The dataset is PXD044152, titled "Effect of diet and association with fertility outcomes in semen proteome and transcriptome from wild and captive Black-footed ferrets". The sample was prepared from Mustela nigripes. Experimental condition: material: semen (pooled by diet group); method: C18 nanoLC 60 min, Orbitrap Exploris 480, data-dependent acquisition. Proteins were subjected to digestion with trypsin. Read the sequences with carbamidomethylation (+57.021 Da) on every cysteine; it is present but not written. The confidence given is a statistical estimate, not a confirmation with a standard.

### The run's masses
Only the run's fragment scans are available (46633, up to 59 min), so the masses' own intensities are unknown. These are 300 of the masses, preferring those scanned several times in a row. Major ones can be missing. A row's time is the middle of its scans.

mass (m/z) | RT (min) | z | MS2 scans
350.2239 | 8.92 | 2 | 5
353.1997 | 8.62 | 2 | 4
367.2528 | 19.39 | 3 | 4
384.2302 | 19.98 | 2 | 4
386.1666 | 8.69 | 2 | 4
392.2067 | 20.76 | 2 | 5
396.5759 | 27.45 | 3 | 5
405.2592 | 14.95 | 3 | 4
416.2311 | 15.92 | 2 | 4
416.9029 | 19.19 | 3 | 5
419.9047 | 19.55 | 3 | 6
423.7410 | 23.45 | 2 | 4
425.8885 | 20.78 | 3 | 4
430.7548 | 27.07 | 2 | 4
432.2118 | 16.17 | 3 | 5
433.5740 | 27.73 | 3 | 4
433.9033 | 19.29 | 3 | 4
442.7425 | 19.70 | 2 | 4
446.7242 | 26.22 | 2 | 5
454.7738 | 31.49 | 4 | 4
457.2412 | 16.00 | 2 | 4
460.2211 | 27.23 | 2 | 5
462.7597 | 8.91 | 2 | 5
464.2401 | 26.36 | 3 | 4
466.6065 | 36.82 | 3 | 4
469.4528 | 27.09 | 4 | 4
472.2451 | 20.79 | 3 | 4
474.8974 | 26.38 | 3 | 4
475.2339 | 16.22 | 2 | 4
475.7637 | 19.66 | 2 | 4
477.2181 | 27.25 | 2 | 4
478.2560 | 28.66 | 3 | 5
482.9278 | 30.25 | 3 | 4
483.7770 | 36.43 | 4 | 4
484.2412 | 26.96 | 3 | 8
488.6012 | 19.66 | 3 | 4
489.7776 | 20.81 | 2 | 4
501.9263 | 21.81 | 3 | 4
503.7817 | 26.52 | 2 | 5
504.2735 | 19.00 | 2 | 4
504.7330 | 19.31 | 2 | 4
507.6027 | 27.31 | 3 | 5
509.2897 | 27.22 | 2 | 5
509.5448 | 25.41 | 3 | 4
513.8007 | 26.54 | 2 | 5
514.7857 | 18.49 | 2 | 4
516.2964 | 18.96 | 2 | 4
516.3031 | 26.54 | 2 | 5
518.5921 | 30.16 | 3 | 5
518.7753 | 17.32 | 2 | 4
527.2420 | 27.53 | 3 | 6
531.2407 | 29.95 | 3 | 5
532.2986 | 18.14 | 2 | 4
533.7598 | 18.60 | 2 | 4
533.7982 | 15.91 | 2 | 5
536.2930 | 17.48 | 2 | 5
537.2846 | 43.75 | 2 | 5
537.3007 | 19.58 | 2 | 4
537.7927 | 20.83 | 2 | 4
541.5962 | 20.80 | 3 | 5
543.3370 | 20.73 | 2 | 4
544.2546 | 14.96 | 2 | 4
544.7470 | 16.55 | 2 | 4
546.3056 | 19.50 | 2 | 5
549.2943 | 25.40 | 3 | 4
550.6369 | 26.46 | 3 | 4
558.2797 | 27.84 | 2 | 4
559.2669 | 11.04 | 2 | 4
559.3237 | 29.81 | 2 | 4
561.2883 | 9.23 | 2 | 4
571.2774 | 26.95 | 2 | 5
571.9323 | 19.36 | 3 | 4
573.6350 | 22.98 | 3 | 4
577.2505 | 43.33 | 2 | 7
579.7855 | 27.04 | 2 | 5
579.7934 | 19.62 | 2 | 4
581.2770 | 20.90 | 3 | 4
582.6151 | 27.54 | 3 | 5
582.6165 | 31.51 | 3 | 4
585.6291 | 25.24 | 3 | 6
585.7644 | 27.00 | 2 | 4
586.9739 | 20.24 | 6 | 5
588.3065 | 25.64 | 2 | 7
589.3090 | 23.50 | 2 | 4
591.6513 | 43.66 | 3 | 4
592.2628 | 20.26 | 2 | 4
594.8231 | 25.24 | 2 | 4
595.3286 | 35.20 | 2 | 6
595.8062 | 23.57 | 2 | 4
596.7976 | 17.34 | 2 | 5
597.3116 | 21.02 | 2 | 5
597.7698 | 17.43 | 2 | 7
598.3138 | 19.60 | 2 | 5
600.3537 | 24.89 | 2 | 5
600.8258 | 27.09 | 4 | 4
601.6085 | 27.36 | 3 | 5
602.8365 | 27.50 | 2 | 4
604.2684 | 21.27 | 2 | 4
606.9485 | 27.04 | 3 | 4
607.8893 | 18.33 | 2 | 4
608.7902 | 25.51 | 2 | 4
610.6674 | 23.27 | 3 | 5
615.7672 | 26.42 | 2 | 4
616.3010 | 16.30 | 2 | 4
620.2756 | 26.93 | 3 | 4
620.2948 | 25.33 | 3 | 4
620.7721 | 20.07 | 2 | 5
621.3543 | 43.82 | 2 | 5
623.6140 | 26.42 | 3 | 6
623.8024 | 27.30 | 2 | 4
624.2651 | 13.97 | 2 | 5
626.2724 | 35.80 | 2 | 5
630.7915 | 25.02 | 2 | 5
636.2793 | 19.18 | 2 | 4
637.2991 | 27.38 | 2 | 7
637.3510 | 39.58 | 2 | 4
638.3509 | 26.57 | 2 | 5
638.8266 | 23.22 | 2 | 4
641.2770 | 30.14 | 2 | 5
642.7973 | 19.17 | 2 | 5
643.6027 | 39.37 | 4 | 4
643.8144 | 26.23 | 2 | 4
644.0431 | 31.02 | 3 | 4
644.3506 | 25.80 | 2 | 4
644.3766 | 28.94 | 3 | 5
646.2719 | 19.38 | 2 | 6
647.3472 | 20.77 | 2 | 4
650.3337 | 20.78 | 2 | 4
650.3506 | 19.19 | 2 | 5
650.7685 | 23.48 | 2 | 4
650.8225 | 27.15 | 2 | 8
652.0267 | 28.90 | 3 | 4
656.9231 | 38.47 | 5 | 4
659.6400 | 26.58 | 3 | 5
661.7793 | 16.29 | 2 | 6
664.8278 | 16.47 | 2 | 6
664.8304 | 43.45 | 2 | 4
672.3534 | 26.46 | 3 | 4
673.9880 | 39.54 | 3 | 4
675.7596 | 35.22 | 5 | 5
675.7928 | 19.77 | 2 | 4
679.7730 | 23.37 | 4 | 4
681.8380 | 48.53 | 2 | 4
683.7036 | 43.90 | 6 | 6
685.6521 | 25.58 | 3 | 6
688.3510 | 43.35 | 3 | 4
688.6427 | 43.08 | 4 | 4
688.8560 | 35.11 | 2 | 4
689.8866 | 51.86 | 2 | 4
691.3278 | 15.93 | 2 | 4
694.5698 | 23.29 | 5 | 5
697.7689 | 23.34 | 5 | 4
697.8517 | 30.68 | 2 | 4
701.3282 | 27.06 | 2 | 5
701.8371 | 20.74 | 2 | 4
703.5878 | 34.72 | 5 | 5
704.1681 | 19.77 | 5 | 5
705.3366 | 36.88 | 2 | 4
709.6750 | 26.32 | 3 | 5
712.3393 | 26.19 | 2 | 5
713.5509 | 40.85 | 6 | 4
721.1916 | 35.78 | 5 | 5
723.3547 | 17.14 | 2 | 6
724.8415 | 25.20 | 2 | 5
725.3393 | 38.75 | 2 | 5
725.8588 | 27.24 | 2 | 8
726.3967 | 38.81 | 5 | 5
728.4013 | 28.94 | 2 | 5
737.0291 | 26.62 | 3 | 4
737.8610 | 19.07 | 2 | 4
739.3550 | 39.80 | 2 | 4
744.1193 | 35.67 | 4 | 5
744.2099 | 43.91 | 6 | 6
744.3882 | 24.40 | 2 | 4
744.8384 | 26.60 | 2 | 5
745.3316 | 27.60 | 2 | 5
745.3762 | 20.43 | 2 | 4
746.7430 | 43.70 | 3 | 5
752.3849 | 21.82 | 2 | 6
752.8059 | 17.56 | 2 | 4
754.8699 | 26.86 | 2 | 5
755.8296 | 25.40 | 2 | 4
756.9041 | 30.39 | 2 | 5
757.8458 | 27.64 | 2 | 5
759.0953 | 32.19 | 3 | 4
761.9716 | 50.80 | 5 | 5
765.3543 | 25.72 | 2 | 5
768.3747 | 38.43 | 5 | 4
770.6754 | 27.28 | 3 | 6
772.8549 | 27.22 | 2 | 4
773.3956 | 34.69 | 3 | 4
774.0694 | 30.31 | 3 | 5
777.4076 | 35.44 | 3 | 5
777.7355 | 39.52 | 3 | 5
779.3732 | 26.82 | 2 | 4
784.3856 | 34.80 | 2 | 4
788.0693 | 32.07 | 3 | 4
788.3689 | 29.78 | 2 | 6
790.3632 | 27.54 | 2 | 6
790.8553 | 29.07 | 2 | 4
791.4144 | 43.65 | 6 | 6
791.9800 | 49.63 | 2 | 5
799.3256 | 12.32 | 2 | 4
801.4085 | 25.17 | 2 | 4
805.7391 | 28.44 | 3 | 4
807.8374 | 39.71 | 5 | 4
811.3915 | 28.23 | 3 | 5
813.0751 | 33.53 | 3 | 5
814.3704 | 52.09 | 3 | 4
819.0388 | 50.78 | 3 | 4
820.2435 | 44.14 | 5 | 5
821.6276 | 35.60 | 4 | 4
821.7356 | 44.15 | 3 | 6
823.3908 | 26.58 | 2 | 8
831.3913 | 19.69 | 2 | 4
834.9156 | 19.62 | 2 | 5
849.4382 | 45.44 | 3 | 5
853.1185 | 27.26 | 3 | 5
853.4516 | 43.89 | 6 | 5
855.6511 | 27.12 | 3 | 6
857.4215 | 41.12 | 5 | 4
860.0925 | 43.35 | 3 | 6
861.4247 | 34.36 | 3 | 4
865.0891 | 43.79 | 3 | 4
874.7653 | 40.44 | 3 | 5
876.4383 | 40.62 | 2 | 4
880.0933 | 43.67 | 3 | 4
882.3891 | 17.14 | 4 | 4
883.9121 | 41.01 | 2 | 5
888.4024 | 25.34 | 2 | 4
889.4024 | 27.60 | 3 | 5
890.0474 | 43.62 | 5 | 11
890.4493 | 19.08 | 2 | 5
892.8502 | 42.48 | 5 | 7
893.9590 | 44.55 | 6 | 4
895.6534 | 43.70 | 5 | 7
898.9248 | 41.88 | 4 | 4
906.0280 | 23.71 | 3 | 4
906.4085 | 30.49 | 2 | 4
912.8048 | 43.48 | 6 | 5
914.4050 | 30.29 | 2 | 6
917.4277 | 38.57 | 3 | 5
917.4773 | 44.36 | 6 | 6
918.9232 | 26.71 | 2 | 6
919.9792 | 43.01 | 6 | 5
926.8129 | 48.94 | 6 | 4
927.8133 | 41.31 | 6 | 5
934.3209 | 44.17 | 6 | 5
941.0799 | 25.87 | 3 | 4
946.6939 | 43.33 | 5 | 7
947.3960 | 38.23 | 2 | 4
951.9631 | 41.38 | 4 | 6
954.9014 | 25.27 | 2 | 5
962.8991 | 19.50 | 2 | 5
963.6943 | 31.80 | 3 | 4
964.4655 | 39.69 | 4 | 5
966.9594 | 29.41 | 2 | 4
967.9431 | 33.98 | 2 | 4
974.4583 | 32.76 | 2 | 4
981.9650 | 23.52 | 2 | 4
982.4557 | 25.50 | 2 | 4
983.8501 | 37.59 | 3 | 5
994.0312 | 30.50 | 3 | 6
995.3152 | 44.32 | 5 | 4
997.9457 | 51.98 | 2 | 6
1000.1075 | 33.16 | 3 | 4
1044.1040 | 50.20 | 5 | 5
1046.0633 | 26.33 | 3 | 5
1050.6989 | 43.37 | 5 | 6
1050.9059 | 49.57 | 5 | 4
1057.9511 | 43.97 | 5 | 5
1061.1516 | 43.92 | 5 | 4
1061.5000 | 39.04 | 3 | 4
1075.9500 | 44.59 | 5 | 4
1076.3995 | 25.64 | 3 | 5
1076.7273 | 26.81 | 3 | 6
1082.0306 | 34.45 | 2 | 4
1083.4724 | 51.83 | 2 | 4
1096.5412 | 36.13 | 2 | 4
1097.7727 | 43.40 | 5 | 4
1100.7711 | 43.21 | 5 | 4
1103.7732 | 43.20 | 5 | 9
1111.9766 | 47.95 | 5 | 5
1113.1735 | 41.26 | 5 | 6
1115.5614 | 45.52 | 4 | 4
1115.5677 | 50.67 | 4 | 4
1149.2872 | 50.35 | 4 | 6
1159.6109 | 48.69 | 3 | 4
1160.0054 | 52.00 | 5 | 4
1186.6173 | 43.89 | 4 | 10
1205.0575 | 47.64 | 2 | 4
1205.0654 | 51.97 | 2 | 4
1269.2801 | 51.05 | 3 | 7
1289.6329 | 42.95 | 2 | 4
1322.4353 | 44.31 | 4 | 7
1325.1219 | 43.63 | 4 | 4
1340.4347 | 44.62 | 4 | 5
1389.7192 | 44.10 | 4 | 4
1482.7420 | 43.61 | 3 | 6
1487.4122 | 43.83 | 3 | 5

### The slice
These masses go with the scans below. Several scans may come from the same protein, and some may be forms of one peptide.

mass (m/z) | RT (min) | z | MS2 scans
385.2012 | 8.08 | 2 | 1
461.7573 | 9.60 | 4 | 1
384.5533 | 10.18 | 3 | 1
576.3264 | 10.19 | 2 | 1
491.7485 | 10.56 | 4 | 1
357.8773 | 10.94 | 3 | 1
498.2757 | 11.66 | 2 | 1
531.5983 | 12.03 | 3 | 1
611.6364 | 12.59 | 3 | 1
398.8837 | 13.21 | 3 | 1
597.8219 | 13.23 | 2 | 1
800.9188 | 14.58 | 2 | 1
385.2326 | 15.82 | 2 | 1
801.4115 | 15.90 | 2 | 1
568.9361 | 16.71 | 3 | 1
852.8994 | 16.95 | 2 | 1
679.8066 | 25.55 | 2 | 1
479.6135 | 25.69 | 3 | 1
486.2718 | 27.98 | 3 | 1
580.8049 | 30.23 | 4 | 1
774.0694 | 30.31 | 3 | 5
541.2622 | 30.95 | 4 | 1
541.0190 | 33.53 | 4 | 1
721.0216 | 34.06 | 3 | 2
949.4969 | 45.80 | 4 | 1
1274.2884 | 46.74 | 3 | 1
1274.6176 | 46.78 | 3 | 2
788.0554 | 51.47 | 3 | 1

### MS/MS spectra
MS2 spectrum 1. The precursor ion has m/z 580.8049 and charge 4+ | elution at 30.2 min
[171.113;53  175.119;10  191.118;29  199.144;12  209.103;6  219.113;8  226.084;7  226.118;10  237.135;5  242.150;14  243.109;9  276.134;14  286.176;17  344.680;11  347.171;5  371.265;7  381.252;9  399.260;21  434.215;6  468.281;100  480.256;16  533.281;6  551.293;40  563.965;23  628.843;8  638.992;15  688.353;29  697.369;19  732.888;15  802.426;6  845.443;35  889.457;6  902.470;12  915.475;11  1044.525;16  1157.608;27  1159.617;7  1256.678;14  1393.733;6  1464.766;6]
Sequence: AVAFQNPQAHVLENLHAAAYR [0.99]
Source protein: Cytochrome b-c1 complex subunit 2, mitochondrial (LOC101672152, A0A8U0UU21, Mustela putorius)
Assignments: 171.113 -> b2 | 551.293 -> y5 | 845.443 -> y15++ | 191.118 -> int(AF-CO) | 688.353 -> y6 | 1157.608 -> y10 | 563.965 -> y15+++ | 697.369 -> y12++ | 480.256 -> y4 | 1044.525 -> y9 | 732.888 -> y13++ | 242.150 -> b3 | 1256.678 -> y11 | 276.134 -> int(FQ) | 902.470 -> y16++ | 344.680 -> y6++ | 915.475 -> y8 | 175.119 -> y1 | 226.118 -> int(PQ) | 243.109 -> int(QN) | 219.113 -> int(AF) | 628.843 -> y11++ | 1393.733 -> y12 | 434.215 -> int(PQAH) | 1464.766 -> y13 | 533.281 -> int(PQAHV) | 209.103 -> int(AH) | 347.171 -> int(AFQ) | 237.135 -> int(HV)

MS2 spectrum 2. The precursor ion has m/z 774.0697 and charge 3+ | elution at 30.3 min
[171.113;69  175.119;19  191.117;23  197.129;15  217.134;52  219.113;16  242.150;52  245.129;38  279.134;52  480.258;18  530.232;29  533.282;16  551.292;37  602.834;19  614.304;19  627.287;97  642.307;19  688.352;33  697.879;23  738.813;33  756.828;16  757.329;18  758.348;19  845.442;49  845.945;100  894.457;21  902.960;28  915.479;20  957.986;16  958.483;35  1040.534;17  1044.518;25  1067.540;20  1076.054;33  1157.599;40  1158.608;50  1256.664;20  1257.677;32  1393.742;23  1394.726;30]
The same neutral mass as scan 1, at another charge and at about the same time. Shared peaks include that scan's y5, y6, y8, y9, y10, y11, y12 and y15++.
Sequence: AVAFQNPQAHVLENLHAAAYR [0.99]
Source protein: Cytochrome b-c1 complex subunit 2, mitochondrial (LOC101672152, A0A8U0UU21, Mustela putorius)
Assignments: 171.113 -> b2 | 242.150 -> b3 | 1158.608 -> y10 isotope | 845.442 -> y15++ | 1157.599 -> y10 | 551.292 -> y5 | 958.483 -> y17-NH3++ isotope | 688.352 -> y6 | 1257.677 -> y11 isotope | 1044.518 -> y9 | 1393.742 -> y12 | 1256.664 -> y11 | 915.479 -> y8 | 175.119 -> y1 | 480.258 -> y4 | 533.282 -> int(PQAHV) | 957.986 -> y17-NH3++

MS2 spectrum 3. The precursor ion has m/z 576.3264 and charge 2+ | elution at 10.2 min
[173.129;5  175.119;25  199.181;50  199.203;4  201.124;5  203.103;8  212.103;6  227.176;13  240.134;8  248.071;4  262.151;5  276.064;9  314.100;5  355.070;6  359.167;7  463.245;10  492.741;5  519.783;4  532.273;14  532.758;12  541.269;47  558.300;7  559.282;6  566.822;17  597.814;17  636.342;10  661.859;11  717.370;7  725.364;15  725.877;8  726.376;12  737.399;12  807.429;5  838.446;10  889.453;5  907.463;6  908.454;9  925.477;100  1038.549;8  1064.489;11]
Sequence: IISTTTMTKR [0.99]
Source protein: Keratin 4 (KRT4, M3Y5M4, Mustela putorius) (or a close relative)
Assignments: 925.477 -> y8 | 199.181 -> a2 | 175.119 -> y1 | 227.176 -> b2 | 737.399 -> y6 | 636.342 -> y5 | 463.245 -> y8++ | 838.446 -> y7 | 908.454 -> y8-NH3 | 203.103 -> int(TT) | 1038.549 -> y9 | 907.463 -> y8-H2O | 173.129 -> int(IS-CO) | 201.124 -> int(IS) | 519.783 -> y9++

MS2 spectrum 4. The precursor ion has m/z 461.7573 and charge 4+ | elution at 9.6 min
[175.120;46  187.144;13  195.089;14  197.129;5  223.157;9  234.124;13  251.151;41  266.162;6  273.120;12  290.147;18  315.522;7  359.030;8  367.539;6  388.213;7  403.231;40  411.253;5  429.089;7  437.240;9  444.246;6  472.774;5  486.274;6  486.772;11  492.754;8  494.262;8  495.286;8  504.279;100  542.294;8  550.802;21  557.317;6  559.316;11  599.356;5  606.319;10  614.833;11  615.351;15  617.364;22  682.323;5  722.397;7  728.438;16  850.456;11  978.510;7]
Sequence: no peptide assigned

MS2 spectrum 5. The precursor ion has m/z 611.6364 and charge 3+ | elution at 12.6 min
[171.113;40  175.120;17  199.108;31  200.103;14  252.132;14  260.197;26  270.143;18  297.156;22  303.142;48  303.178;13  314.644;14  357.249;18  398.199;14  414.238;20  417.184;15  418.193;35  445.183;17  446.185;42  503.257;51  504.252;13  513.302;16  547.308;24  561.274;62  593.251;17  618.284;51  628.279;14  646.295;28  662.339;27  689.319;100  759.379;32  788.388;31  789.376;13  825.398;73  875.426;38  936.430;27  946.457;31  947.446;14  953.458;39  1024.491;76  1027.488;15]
Sequence: KQCQTLQASVADAEQR [0.99]
Source protein: Keratin 4 (KRT4, M3Y5M4, Mustela putorius) (or a close relative)
Assignments: 689.319 -> y6 | 503.257 -> y4 | 618.284 -> y5 | 875.426 -> y8 | 759.379 -> b6 | 946.457 -> y9 | 788.388 -> y7 | 646.295 -> b5 | 175.120 -> y1 | 1027.488 -> b9-H2O | 252.132 -> y4++ | 314.644 -> b5-H2O++ | 628.279 -> b5-H2O | 303.178 -> y2
Apparently also in the isolation window: TPAQYDASELK, 2+, precursor 611.80. Ions: 199.108 -> b2 | 260.197 -> y2 | 270.143 -> b3 | 547.308 -> y5 | 662.339 -> y6 | 825.398 -> y7 | 953.458 -> y8 | 1024.491 -> y9

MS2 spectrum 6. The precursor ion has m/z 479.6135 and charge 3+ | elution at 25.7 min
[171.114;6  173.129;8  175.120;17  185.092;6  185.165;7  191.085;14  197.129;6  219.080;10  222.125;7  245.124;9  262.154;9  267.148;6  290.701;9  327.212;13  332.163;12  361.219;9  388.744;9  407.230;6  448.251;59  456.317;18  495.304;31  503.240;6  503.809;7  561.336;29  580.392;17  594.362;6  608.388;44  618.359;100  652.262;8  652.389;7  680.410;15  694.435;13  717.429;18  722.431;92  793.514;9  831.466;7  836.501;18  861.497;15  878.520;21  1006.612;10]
Sequence: M(ox)ALVGLGVSHPVLK [0.90]
Source protein: Cytochrome b-c1 complex subunit 2, mitochondrial (LOC101672152, A0A8U0UU21, Mustela putorius)
Assignments: 456.317 -> y4 | 836.501 -> y8 | 680.410 -> y6 | 191.085 -> a2 | 332.163 -> b3 | 219.080 -> b2 | 1006.612 -> y10 | 503.809 -> y10++ | 594.362 -> b7-CH4SO

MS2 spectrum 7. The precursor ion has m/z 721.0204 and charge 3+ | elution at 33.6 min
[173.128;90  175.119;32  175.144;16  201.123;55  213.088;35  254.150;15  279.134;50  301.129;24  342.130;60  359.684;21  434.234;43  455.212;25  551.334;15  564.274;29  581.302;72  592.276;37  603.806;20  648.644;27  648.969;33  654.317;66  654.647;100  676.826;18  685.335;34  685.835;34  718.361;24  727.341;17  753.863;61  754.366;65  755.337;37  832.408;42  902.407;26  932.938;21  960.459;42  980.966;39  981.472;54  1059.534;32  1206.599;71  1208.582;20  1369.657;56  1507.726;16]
Sequence: VTPDELHYFVQNHFTSAR [0.99]
Source protein: Cytochrome b-c1 complex subunit 2, mitochondrial (LOC101672152, A0A8U0UU21, Mustela putorius)
Assignments: 654.647 -> y16+++ isotope | 173.128 -> a2 | 581.302 -> y5 | 1206.599 -> y10 | 654.317 -> y16+++ | 754.366 -> y12++ isotope | 753.863 -> y12++ | 342.130 -> int(PDE) | 1369.657 -> y11 | 201.123 -> b2 | 981.472 -> y16++ isotope | 434.234 -> y4 | 960.459 -> y8 | 832.408 -> y7 | 980.966 -> y16++ | 592.276 -> int(PDELH) | 755.337 -> int(PDELHY) | 213.088 -> int(PD) | 685.835 -> y11++ isotope | 685.335 -> y11++ | 175.119 -> y1 | 1059.534 -> y9 | 564.274 -> y5-NH3 | 455.212 -> int(PDEL) | 718.361 -> y6 | 301.129 -> int(HY) | 359.684 -> y6++ | 603.806 -> y10++ | 676.826 -> y11-NH3++

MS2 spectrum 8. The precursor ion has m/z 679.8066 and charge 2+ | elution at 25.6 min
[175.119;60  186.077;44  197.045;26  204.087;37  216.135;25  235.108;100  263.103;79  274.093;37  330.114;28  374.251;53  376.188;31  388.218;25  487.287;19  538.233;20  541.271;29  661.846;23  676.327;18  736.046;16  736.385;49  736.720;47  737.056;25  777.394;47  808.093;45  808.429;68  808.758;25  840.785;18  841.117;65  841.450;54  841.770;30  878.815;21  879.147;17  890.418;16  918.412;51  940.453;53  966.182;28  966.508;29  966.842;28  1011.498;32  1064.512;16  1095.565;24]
Sequence: ESMAYTVECLR [0.90]
Source protein: Cytochrome b-c1 complex subunit 2, mitochondrial (LOC101672152, A0A8U0UU21, Mustela putorius)
Assignments: 175.119 -> y1 | 940.453 -> y7 | 777.394 -> y6 | 1011.498 -> y8 | 330.114 -> b3-H2O

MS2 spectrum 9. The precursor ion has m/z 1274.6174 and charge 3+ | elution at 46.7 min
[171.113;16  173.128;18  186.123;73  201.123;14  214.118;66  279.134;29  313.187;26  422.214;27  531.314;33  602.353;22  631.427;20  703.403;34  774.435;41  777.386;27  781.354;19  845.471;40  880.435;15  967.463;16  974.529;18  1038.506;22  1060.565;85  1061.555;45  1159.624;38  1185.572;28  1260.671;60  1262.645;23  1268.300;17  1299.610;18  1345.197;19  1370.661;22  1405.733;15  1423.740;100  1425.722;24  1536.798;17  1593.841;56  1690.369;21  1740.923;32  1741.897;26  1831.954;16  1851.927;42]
Sequence: GVHQPFDVSAFNASYSDSGLFGIYTVSQAATAGDVIK at M+2 [0.98]
Source protein: Cytochrome b-c1 complex subunit 2, mitochondrial (LOC101672152, A0A8U0UU21, Mustela putorius)
Assignments: 1423.740 -> y14 | 1060.565 -> y11 | 1260.671 -> y13 | 1593.841 -> y16 | 774.435 -> y8 | 845.471 -> y9 | 1159.624 -> y12 | 703.403 -> y7 | 531.314 -> y5 | 1740.923 -> y17 | 1185.572 -> b11 | 422.214 -> b4 | 602.353 -> y6 | 1038.506 -> b10 | 1370.661 -> b13 | 781.354 -> b7 | 173.128 -> int(TV-CO) | 1299.610 -> b12 | 1268.300 -> p-NH3+++ | 1536.798 -> y15 | 967.463 -> b9 | 171.113 -> int(GL) | 880.435 -> b8 | 1405.733 -> y14-H2O | 201.123 -> int(TV)

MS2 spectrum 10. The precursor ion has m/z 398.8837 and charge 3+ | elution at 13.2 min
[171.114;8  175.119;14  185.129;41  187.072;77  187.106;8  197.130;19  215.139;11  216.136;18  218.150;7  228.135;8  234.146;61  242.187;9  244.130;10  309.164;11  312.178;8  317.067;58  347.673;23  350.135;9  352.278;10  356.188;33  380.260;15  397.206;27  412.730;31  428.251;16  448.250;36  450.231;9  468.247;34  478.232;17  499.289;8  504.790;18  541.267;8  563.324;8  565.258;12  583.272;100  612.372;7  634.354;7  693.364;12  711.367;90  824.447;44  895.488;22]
Sequence: GELALKDAYSK [0.99]
Source protein: Keratin 4 (KRT4, M3Y5M4, Mustela putorius) (or a close relative)
Assignments: 583.272 -> y5 | 711.367 -> y6 | 187.072 -> b2 | 234.146 -> y2 | 824.447 -> y7 | 185.129 -> int(LA) | 448.250 -> y8++ | 468.247 -> y4 | 356.188 -> y6++ | 412.730 -> y7++ | 397.206 -> y3 | 347.673 -> y6-NH3++ | 895.488 -> y8 | 504.790 -> y9++ | 216.136 -> y2-H2O | 478.232 -> int(KDAY) | 428.251 -> int(ALKD) | 565.258 -> y5-H2O | 244.130 -> int(KD) | 450.231 -> y4-H2O | 350.135 -> int(DAY) | 242.187 -> int(LK) | 612.372 -> b6

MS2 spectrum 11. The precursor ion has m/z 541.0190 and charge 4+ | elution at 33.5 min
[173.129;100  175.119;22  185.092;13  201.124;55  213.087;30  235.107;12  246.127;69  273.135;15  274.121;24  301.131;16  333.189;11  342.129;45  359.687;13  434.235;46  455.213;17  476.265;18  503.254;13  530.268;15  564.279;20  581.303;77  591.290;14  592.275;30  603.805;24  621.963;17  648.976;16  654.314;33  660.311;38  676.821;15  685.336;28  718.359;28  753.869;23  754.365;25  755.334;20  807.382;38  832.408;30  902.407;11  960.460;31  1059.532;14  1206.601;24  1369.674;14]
The same neutral mass as scan 7, at another charge and at about the same time. The peaks in common include that scan's y8, y9, y10, y10++, y11, y11++, y12++ and y16+++.
Sequence: VTPDELHYFVQNHFTSAR [0.99]
Source protein: Cytochrome b-c1 complex subunit 2, mitochondrial (LOC101672152, A0A8U0UU21, Mustela putorius)
Assignments: 173.129 -> a2 | 581.303 -> y5 | 201.124 -> b2 | 434.235 -> y4 | 342.129 -> int(PDE) | 654.314 -> y16+++ | 960.460 -> y8 | 213.087 -> int(PD) | 832.408 -> y7 | 592.275 -> int(PDELH) | 685.336 -> y11++ | 718.359 -> y6 | 754.365 -> y12++ isotope | 1206.601 -> y10 | 603.805 -> y10++ | 753.869 -> y12++ | 175.119 -> y1 | 564.279 -> y5-NH3 | 755.334 -> int(PDELHY) | 455.213 -> int(PDEL) | 621.963 -> y15+++ | 301.131 -> int(HY) | 676.821 -> y11-NH3++ | 530.268 -> y9++ | 273.135 -> int(HY-CO) | 1369.674 -> y11 | 1059.532 -> y9 | 185.092 -> int(PD-CO) | 359.687 -> y6++ | 333.189 -> y3

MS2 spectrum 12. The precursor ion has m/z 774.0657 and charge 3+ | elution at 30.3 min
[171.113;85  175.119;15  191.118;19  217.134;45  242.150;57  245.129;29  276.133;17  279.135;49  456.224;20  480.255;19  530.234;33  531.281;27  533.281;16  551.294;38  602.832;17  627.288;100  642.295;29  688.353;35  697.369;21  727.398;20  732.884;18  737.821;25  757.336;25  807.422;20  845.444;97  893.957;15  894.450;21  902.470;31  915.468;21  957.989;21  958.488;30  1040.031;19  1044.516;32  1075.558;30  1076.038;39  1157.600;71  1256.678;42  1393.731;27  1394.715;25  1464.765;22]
The same precursor as scan 2 and at about the same time. The peaks in common include that scan's y5, y6, y8, y9, y10, y11, y12 and y15++.
Sequence: AVAFQNPQAHVLENLHAAAYR [0.90]
Source protein: Cytochrome b-c1 complex subunit 2, mitochondrial (LOC101672152, A0A8U0UU21, Mustela putorius)
Assignments: 845.444 -> y15++ | 171.113 -> b2 | 1157.600 -> y10 | 242.150 -> b3 | 1256.678 -> y11 | 551.294 -> y5 | 688.353 -> y6 | 1044.516 -> y9 | 902.470 -> y16++ | 1075.558 -> y19++ | 958.488 -> y17-NH3++ isotope | 1393.731 -> y12 | 1464.765 -> y13 | 915.468 -> y8 | 957.989 -> y17-NH3++ | 697.369 -> y12++ | 1040.031 -> y18++ | 480.255 -> y4 | 732.884 -> y13++ | 276.133 -> int(FQ) | 533.281 -> int(PQAHV) | 893.957 -> y16-NH3++ | 175.119 -> y1

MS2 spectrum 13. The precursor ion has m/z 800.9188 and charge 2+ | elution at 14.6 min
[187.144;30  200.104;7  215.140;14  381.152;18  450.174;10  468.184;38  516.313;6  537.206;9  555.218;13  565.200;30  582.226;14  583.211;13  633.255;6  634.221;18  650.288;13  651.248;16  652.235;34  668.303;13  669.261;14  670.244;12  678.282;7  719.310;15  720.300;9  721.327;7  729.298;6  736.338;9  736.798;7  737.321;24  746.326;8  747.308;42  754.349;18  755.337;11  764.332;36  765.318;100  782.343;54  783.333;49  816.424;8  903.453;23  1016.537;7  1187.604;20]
Sequence: TIAQGNLSNADVQAAK [0.90]
Source protein: Cytochrome b-c1 complex subunit 2, mitochondrial (LOC101672152, A0A8U0UU21, Mustela putorius)
Assignments: 187.144 -> a2 | 903.453 -> y9 | 1187.604 -> y12 | 215.140 -> b2 | 816.424 -> y8 | 1016.537 -> y10 | 516.313 -> y5

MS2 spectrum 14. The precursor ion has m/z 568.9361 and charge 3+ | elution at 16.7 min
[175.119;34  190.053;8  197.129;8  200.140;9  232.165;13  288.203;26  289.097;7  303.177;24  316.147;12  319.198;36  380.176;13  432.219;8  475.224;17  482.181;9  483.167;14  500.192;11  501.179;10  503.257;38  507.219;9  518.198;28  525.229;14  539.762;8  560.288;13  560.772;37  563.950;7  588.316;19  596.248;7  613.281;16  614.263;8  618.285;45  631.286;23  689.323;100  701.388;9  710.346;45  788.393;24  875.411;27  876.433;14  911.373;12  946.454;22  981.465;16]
Against scan 5, the neutral mass is about 128.10 Da lighter. The peaks in common include scan 5's y1, y2, y4, y5, y6, y7, y8 and y9. Moved by the same mass: that scan's b5 to 518.198 (b4 here), b6 to 631.286 (b5 here).
Sequence: QCQTLQASVADAEQR [0.99]
Source protein: Keratin 4 (KRT4, M3Y5M4, Mustela putorius) (or a close relative)
Assignments: 689.323 -> y6 | 618.285 -> y5 | 503.257 -> y4 | 175.119 -> y1 | 518.198 -> b4 | 875.411 -> y8 | 788.393 -> y7 | 303.177 -> y2 | 631.286 -> b5 | 946.454 -> y9 | 613.281 -> b5-H2O | 500.192 -> b4-H2O | 501.179 -> b4-NH3 | 432.219 -> y3 | 614.263 -> b5-NH3 | 289.097 -> b2

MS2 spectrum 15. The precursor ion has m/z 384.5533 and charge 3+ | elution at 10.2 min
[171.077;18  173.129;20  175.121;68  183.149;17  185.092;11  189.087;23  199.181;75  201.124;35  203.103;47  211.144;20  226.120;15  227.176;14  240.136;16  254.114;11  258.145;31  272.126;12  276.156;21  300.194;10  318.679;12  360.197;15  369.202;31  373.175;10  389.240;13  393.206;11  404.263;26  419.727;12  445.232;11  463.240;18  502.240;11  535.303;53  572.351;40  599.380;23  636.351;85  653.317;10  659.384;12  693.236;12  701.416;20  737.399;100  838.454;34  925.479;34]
The same neutral mass as scan 3, at another charge and at about the same time. The peaks in common include that scan's b2, y1, y5, y6, y7, y8 and y8++.
Sequence: IISTTTMTKR [0.99]
Source protein: Keratin 4 (KRT4, M3Y5M4, Mustela putorius) (or a close relative)
Assignments: 737.399 -> y6 | 636.351 -> y5 | 199.181 -> a2 | 175.121 -> y1 | 535.303 -> y4 | 203.103 -> int(TT) | 201.124 -> int(IS) | 925.479 -> y8 | 838.454 -> y7 | 369.202 -> y6++ | 404.263 -> y3 | 189.087 -> int(ST) | 173.129 -> int(IS-CO) | 171.077 -> int(ST-H2O) | 463.240 -> y8++ | 360.197 -> y6-H2O++ | 227.176 -> b2 | 318.679 -> y5++ | 419.727 -> y7++ | 185.092 -> int(TT-H2O)

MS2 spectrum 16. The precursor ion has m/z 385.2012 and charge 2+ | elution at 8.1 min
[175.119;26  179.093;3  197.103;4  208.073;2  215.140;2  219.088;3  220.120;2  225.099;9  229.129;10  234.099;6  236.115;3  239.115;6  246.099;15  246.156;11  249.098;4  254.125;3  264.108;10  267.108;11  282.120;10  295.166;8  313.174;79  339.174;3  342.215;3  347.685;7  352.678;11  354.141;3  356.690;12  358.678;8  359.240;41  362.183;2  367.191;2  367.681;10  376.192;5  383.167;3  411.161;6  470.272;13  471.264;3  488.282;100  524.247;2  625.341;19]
Sequence: GSHELAR [0.99]
Source protein: Outer dense fiber protein 2 (ODF2, A0A8U0SXB0, Mustela putorius)
Assignments: 488.282 -> y4 | 313.174 -> y5++ | 359.240 -> y3 | 175.119 -> y1 | 625.341 -> y5 | 470.272 -> y4-H2O | 356.690 -> y6++ | 246.156 -> y2 | 267.108 -> int(HE) | 282.120 -> b3 | 264.108 -> b3-H2O | 229.129 -> y2-NH3 | 225.099 -> int(SH) | 347.685 -> y6-H2O++ | 411.161 -> b4 | 239.115 -> int(HE-CO) | 376.192 -> p-H2O++ | 197.103 -> int(SH-CO) | 249.098 -> int(HE-H2O) | 383.167 -> a4 | 354.141 -> int(SHE) | 342.215 -> y3-NH3 | 254.125 -> a3 | 524.247 -> b5

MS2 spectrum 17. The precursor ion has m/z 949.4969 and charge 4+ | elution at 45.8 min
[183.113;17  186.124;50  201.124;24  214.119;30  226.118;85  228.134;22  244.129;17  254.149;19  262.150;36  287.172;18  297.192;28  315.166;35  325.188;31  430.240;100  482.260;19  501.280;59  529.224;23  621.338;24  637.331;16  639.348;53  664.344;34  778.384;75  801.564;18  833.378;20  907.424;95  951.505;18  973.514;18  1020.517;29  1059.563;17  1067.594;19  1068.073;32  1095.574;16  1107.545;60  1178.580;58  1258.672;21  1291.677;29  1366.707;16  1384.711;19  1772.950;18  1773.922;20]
Sequence: ATAAPAGVPSQPQDLEFTKLPN(deam)GLVIASLENYAPASR [0.65] or ATAAPAGVPSQPQDLEFTKLPNGLVIASLENYAPASR at M+1 [0.10]
Deamidation and a 13C precursor both add about 1 Da.
Source protein: Cytochrome b-c1 complex subunit 2, mitochondrial (LOC101672152, A0A8U0UU21, Mustela putorius), if the peptide is right
Assignments (best match): 430.240 -> y4 | 907.424 -> y8 | 226.118 -> b3-H2O | 778.384 -> y7 | 1107.545 -> y10 | 501.280 -> y5 | 1178.580 -> y11 | 639.348 -> b8 | 262.150 -> y2 | 315.166 -> b4 | 664.344 -> y6 | 325.188 -> int(PAGV) | 1020.517 -> y9 | 1291.677 -> y12 | 201.124 -> int(SL) | 621.338 -> b8-H2O | 228.134 -> int(AGV) | 482.260 -> int(PN(deam)GLV) | 254.149 -> int(GVP) | 1772.950 -> y17 | 287.172 -> a4 | 951.505 -> b11 | 183.113 -> int(SL-H2O) | 244.129 -> b3 | 637.331 -> y12-H2O++

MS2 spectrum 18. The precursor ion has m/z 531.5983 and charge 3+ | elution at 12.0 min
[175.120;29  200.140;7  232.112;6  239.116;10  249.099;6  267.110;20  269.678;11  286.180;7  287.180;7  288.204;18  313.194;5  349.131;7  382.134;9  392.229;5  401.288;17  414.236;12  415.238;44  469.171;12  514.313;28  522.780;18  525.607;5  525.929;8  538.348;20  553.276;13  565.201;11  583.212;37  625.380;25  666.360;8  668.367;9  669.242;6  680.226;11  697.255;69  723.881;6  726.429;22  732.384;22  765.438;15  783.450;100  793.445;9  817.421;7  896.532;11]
Sequence: HEDSNNLGTSHLLR [0.99]
Source protein: Cytochrome b-c1 complex subunit 2, mitochondrial (LOC101672152, A0A8U0UU21, Mustela putorius)
Assignments: 783.450 -> y7 | 697.255 -> b6 | 583.212 -> b5 | 175.120 -> y1 | 625.380 -> y5 | 726.429 -> y6 | 538.348 -> y4 | 267.110 -> b2 | 288.204 -> y2 | 401.288 -> y3 | 765.438 -> y7-H2O | 469.171 -> b4 | 269.678 -> y4++ | 680.226 -> b6-NH3 | 565.201 -> b5-H2O | 896.532 -> y8 | 239.116 -> a2 | 382.134 -> b3 | 525.929 -> p-NH3+++ | 349.131 -> b6++ | 249.099 -> b2-H2O | 313.194 -> y5++ | 392.229 -> y7++

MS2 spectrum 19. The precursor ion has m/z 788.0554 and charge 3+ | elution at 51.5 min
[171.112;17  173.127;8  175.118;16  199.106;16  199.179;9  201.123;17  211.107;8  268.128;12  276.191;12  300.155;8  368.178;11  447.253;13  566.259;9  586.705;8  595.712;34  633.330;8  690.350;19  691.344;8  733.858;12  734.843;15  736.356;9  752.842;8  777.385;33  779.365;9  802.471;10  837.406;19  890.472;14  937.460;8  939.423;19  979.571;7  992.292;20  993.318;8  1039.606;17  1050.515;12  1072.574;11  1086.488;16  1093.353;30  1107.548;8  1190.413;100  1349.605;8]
Sequence: DHVDVLMEFLLNVTTSPEFR [0.90]
Source protein: Cytochrome b-c1 complex subunit 2, mitochondrial (LOC101672152, A0A8U0UU21, Mustela putorius)
Assignments: 837.406 -> y7 | 939.423 -> b8 | 1086.488 -> b9 | 175.118 -> y1 | 1050.515 -> y9 | 736.356 -> y6 | 566.259 -> b5

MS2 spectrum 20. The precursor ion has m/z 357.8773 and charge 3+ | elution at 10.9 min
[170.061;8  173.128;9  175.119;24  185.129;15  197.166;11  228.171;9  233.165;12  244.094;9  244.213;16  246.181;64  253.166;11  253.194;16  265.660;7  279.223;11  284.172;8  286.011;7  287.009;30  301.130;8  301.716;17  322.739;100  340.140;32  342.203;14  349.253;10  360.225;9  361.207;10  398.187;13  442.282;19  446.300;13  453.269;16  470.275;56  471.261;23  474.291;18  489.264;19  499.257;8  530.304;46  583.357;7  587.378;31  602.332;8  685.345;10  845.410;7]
Sequence: LRAEIENVK [0.98]
Source protein: Keratin 4 (KRT4, M3Y5M4, Mustela putorius) (or a close relative)
Assignments: 246.181 -> y2 | 470.275 -> b4 | 471.261 -> y4-H2O | 442.282 -> a4 | 489.264 -> y4 | 253.166 -> b2-NH3 | 360.225 -> y3 | 228.171 -> y2-H2O | 583.357 -> b5

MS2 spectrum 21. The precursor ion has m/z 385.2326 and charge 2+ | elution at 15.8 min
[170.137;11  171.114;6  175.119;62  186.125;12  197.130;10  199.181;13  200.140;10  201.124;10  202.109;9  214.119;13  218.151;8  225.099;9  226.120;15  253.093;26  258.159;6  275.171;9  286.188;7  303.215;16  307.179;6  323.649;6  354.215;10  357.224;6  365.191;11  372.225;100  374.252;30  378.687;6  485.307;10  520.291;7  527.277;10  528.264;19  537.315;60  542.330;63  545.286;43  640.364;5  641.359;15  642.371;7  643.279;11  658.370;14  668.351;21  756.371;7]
Sequence: GGLGLPGAK [0.99]
Source protein: Cytochrome b-c1 complex subunit 2, mitochondrial (LOC101672152, A0A8U0UU21, Mustela putorius)
Assignments: 372.225 -> y4 | 542.330 -> y6 | 226.120 -> int(PGA) | 201.124 -> y2-NH3 | 200.140 -> a3 | 354.215 -> y4-H2O | 485.307 -> y5 | 275.171 -> y3 | 218.151 -> y2
Apparently also in the isolation window: LDHKFDLMYAKR, 4+, precursor 384.96. Ions: 175.119 -> y1 | 303.215 -> y2 | 374.252 -> y3 | 537.315 -> y4 | 668.351 -> y5 | 756.371 -> b6

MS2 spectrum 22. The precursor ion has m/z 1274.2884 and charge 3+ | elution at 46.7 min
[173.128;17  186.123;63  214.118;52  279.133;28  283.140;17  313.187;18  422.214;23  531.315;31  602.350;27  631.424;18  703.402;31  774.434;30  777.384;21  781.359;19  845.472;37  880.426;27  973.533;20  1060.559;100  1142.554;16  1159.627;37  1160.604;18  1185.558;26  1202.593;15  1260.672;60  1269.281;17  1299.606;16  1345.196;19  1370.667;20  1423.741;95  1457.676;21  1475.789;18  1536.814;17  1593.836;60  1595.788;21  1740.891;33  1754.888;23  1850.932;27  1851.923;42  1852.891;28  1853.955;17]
Sequence: GVHQPFDVSAFNASYSDSGLFGIYTVSQAATAGDVIK at M+1 [0.99]
Source protein: Cytochrome b-c1 complex subunit 2, mitochondrial (LOC101672152, A0A8U0UU21, Mustela putorius)
Assignments: 1060.559 -> y11 | 1423.741 -> y14 | 1593.836 -> y16 | 1260.672 -> y13 | 1159.627 -> y12 | 845.472 -> y9 | 1740.891 -> y17 | 703.402 -> y7 | 531.315 -> y5 | 774.434 -> y8 | 880.426 -> b8 | 602.350 -> y6 | 1185.558 -> b11 | 422.214 -> b4 | 1457.676 -> b14 | 973.533 -> y10 | 781.359 -> b7 | 1536.814 -> y15 | 1299.606 -> b12

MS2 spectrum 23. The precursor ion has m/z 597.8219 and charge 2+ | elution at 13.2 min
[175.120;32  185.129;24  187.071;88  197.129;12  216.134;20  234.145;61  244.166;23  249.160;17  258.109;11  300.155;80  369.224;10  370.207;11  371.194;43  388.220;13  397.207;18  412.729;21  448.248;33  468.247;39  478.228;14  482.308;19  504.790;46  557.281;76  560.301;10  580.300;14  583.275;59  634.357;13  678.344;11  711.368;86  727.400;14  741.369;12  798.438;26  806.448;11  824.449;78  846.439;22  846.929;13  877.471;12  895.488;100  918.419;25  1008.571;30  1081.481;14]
Same neutral mass as scan 10, at another charge and at about the same time. Recurring here: that scan's y4, y5, y6, y7, y7++, y8, y8++ and y9++.
Sequence: GELALKDAYSK [0.99]
Source protein: Keratin 4 (KRT4, M3Y5M4, Mustela putorius) (or a close relative)
Assignments: 895.488 -> y8 | 187.071 -> b2 | 711.368 -> y6 | 300.155 -> b3 | 824.449 -> y7 | 234.145 -> y2 | 583.275 -> y5 | 504.790 -> y9++ | 371.194 -> b4 | 468.247 -> y4 | 448.248 -> y8++ | 1008.571 -> y9 | 798.438 -> b8 | 185.129 -> int(LA) | 412.729 -> y7++ | 216.134 -> y2-H2O | 397.207 -> y3 | 727.400 -> b7 | 478.228 -> int(KDAY) | 877.471 -> y8-H2O | 806.448 -> y7-H2O | 560.301 -> y10-H2O++

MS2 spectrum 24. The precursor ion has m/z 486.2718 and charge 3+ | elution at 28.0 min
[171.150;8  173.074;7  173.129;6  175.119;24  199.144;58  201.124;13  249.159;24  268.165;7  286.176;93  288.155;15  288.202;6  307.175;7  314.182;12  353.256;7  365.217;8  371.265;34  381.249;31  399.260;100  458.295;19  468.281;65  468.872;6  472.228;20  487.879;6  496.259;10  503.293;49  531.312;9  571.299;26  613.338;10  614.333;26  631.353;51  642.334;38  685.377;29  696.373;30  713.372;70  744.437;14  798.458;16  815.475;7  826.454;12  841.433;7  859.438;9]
Sequence: RWEVAALQSQLR [0.99]
Source protein: Cytochrome b-c1 complex subunit 2, mitochondrial (LOC101672152, A0A8U0UU21, Mustela putorius)
Assignments: 713.372 -> b6 | 631.353 -> y5 | 503.293 -> y4 | 642.334 -> b5 | 685.377 -> a6 | 571.299 -> b4 | 175.119 -> y1 | 472.228 -> b3 | 798.458 -> a7 | 744.437 -> y6 | 826.454 -> b7 | 613.338 -> y5-H2O | 815.475 -> y7 | 307.175 -> y5-H2O++ | 288.202 -> y2

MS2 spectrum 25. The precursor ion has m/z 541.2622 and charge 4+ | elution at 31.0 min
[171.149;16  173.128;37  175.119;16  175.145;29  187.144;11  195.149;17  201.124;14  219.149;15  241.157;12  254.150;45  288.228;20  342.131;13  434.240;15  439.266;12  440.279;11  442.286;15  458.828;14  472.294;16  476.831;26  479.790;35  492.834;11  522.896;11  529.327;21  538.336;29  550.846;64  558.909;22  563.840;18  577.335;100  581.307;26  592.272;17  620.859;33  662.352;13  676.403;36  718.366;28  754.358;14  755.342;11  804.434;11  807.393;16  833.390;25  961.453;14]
Relative to scan 11, this peptide measures about 0.97 Da heavier. Shared peaks include that scan's b2, y1, y4, y5 and y6. Moved by the same mass, divided by the ion's charge: that scan's y7 to 833.390, y8 to 961.453, y12++ to 754.358.
Sequence: VTPDELHYFVQN(deam)HFTSAR [0.90]
Source protein: Cytochrome b-c1 complex subunit 2, mitochondrial (LOC101672152, A0A8U0UU21, Mustela putorius)
Assignments: 173.128 -> a2 | 718.366 -> y6 | 581.307 -> y5 | 833.390 -> y7 | 592.272 -> int(PDELH) | 175.119 -> y1 | 434.240 -> y4 | 201.124 -> b2 | 961.453 -> y8 | 754.358 -> y12++ | 342.131 -> int(PDE) | 755.342 -> int(PDELHY)

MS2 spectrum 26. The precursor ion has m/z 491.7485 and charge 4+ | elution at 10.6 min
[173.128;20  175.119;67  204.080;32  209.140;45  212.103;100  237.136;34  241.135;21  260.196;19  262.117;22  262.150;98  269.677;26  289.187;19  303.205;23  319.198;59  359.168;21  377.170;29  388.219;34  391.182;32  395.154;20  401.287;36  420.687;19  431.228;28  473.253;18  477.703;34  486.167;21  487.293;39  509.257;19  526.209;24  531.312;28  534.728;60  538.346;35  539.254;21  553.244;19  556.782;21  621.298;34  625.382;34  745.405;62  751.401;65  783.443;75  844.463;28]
Against scan 18, the neutral mass is about 371.19 Da heavier. Shared peaks include scan 18's y1, y3, y4, y4++, y5 and y7. Moved by the same mass, divided by the ion's charge: that scan's b6++ to 534.728 (b10++ here).
Sequence: AGSRHEDSNNLGTSHLLR [0.99]
Source protein: Cytochrome b-c1 complex subunit 2, mitochondrial (LOC101672152, A0A8U0UU21, Mustela putorius)
Assignments: 783.443 -> y7 | 175.119 -> y1 | 534.728 -> b10++ | 401.287 -> y3 | 538.346 -> y4 | 477.703 -> b9++ | 625.382 -> y5 | 377.170 -> b7++ | 269.677 -> y4++ | 526.209 -> b10-NH3++ | 420.687 -> b8++ | 509.257 -> b5

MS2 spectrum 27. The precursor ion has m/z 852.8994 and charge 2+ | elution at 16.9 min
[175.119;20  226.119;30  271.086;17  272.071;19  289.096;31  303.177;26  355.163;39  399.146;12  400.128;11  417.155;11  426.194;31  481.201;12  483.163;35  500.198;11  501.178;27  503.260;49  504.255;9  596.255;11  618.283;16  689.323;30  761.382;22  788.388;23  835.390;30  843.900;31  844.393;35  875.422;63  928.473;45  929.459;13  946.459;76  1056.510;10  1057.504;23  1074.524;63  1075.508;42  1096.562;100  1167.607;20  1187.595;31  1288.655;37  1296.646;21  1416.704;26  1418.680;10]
Same neutral mass as scan 14, at another charge and at about the same time. The peaks in common include scan 14's y1, y2, y4, y5, y6, y7, y8 and y9.
Sequence: QCQTLQASVADAEQR [0.99]
Source protein: Keratin 4 (KRT4, M3Y5M4, Mustela putorius) (or a close relative)
Assignments: 946.459 -> y9 | 1074.524 -> y10 | 875.422 -> y8 | 503.260 -> y4 | 1288.655 -> y12 | 844.393 -> p-NH3++ | 1187.595 -> y11 | 289.096 -> b2 | 843.900 -> p-H2O++ | 689.323 -> y6 | 501.178 -> b4-NH3 | 303.177 -> y2 | 1416.704 -> y13 | 1057.504 -> y10-NH3 | 788.388 -> y7 | 175.119 -> y1 | 272.071 -> b2-NH3 | 271.086 -> b2-H2O | 618.283 -> y5 | 399.146 -> b3-H2O | 400.128 -> b3-NH3 | 417.155 -> b3 | 500.198 -> b4-H2O | 1056.510 -> y10-H2O
Apparently also in the isolation window: ALPQEAPAPEASSVGGPK, 2+, precursor 853.44. Ions: 928.473 -> y10 | 1096.562 -> y12 | 1167.607 -> y13 | 1296.646 -> y14

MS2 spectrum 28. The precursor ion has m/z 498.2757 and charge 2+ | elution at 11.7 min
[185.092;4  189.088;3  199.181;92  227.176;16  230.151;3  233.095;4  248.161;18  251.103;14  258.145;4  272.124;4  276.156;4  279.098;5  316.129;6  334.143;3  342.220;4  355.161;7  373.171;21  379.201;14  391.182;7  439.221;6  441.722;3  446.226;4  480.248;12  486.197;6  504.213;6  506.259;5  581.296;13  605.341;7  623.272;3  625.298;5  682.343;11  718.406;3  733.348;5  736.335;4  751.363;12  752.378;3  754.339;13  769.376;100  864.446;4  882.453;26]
Relative to scan 15, this peptide measures about 156.10 Da lighter. Recurring here: scan 15's b2. Moved by the same mass: that scan's y3 to 248.161 (y2 here), y4 to 379.201 (y3 here), y5 to 480.248 (y4 here), y6 to 581.296 (y5 here), y7 to 682.343 (y6 here).
Sequence: IISTTTMTK [0.99]
Source protein: Keratin 4 (KRT4, M3Y5M4, Mustela putorius) (or a close relative)
Assignments: 769.376 -> y7 | 199.181 -> a2 | 882.453 -> y8 | 248.161 -> y2 | 227.176 -> b2 | 379.201 -> y3 | 581.296 -> y5 | 751.363 -> y7-H2O | 480.248 -> y4 | 682.343 -> y6 | 391.182 -> int(STTT) | 233.095 -> int(TM) | 864.446 -> y8-H2O | 230.151 -> y2-H2O | 189.088 -> int(ST) | 334.143 -> int(TTM)

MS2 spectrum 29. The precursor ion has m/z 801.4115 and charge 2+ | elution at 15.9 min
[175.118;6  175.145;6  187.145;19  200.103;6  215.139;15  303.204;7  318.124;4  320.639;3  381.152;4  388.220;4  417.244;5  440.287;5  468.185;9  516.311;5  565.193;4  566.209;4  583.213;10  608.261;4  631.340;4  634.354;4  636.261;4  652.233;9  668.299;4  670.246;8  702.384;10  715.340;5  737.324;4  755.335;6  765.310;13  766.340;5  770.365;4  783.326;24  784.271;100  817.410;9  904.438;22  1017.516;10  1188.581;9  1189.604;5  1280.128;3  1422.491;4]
Compared with scan 13, the neutral mass is about 0.99 Da heavier. Shared peaks include scan 13's b2 and y5. Moved by the same mass: that scan's y8 to 817.410, y9 to 904.438, y10 to 1017.516, y12 to 1188.581.
Sequence: TIAQGNLSN(deam)ADVQAAK [0.98]
Source protein: Cytochrome b-c1 complex subunit 2, mitochondrial (LOC101672152, A0A8U0UU21, Mustela putorius)
Assignments: 904.438 -> y9 | 187.145 -> a2 | 215.139 -> b2 | 702.384 -> y7 | 1017.516 -> y10 | 1188.581 -> y12 | 817.410 -> y8 | 417.244 -> y4 | 516.311 -> y5 | 631.340 -> y6

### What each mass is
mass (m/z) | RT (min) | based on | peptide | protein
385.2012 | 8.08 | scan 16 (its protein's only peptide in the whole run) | GSHELAR | ODF2 (rests on one peptide)
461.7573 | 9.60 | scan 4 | not assigned | -
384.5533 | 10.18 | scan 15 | IISTTTMTKR | KRT4 (or a close relative)
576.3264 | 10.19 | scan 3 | IISTTTMTKR | KRT4 (or a close relative)
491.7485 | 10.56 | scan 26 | AGSRHEDSNNLGTSHLLR | Cytochrome b-c1 complex subunit 2, mitochondrial (A0A8U0UU21)
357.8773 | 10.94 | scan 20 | LRAEIENVK | KRT4 (or a close relative)
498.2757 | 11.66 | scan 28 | IISTTTMTK | KRT4 (or a close relative)
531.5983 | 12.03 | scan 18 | HEDSNNLGTSHLLR | Cytochrome b-c1 complex subunit 2, mitochondrial (A0A8U0UU21)
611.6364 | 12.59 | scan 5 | KQCQTLQASVADAEQR | KRT4 (or a close relative)
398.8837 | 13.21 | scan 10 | GELALKDAYSK | KRT4 (or a close relative)
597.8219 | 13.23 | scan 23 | GELALKDAYSK | KRT4 (or a close relative)
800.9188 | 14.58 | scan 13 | TIAQGNLSNADVQAAK | Cytochrome b-c1 complex subunit 2, mitochondrial (A0A8U0UU21)
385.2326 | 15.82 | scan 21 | GGLGLPGAK | Cytochrome b-c1 complex subunit 2, mitochondrial (A0A8U0UU21)
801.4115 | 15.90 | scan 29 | TIAQGNLSN(deam)ADVQAAK | Cytochrome b-c1 complex subunit 2, mitochondrial (A0A8U0UU21)
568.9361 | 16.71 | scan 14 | QCQTLQASVADAEQR | KRT4 (or a close relative)
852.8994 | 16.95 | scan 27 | QCQTLQASVADAEQR | KRT4 (or a close relative)
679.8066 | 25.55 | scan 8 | ESMAYTVECLR | Cytochrome b-c1 complex subunit 2, mitochondrial (A0A8U0UU21)
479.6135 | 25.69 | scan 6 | M(ox)ALVGLGVSHPVLK | Cytochrome b-c1 complex subunit 2, mitochondrial (A0A8U0UU21)
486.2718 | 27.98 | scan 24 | RWEVAALQSQLR | Cytochrome b-c1 complex subunit 2, mitochondrial (A0A8U0UU21)
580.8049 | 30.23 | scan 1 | AVAFQNPQAHVLENLHAAAYR | Cytochrome b-c1 complex subunit 2, mitochondrial (A0A8U0UU21)
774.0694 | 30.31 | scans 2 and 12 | AVAFQNPQAHVLENLHAAAYR | Cytochrome b-c1 complex subunit 2, mitochondrial (A0A8U0UU21)
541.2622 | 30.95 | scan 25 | VTPDELHYFVQN(deam)HFTSAR | Cytochrome b-c1 complex subunit 2, mitochondrial (A0A8U0UU21)
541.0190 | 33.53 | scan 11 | VTPDELHYFVQNHFTSAR | Cytochrome b-c1 complex subunit 2, mitochondrial (A0A8U0UU21)
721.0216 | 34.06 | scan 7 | VTPDELHYFVQNHFTSAR | Cytochrome b-c1 complex subunit 2, mitochondrial (A0A8U0UU21)
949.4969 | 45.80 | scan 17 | ATAAPAGVPSQPQDLEFTKLPN(deam)GLVIASLENYAPASR (uncertain) | Cytochrome b-c1 complex subunit 2, mitochondrial (A0A8U0UU21), if the peptide is right
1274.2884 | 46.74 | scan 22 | GVHQPFDVSAFNASYSDSGLFGIYTVSQAATAGDVIK at M+1 | Cytochrome b-c1 complex subunit 2, mitochondrial (A0A8U0UU21)
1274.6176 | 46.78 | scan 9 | GVHQPFDVSAFNASYSDSGLFGIYTVSQAATAGDVIK at M+2 | Cytochrome b-c1 complex subunit 2, mitochondrial (A0A8U0UU21)
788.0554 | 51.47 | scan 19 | DHVDVLMEFLLNVTTSPEFR | Cytochrome b-c1 complex subunit 2, mitochondrial (A0A8U0UU21)

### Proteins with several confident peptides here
- Scans 1, 2, 6, 7, 8, 9, 11, 12, 13, 18, 19, 21, 22, 24, 25, 26 and 29: 11 peptides of Cytochrome b-c1 complex subunit 2, mitochondrial (LOC101672152, A0A8U0UU21, Mustela putorius). These scans cover residues 67-84, 117-159, 163-183, 200-231, 242-250, 316-352 and 360-375 of its 453 residues. Scan 17 may belong here too.
- Scans 3, 5, 10, 14, 15, 20, 23, 27 and 28: 6 peptides of Keratin 4 (KRT4, M3Y5M4, Mustela putorius). These scans cover residues 374-409 and 519-528 of its 531 residues.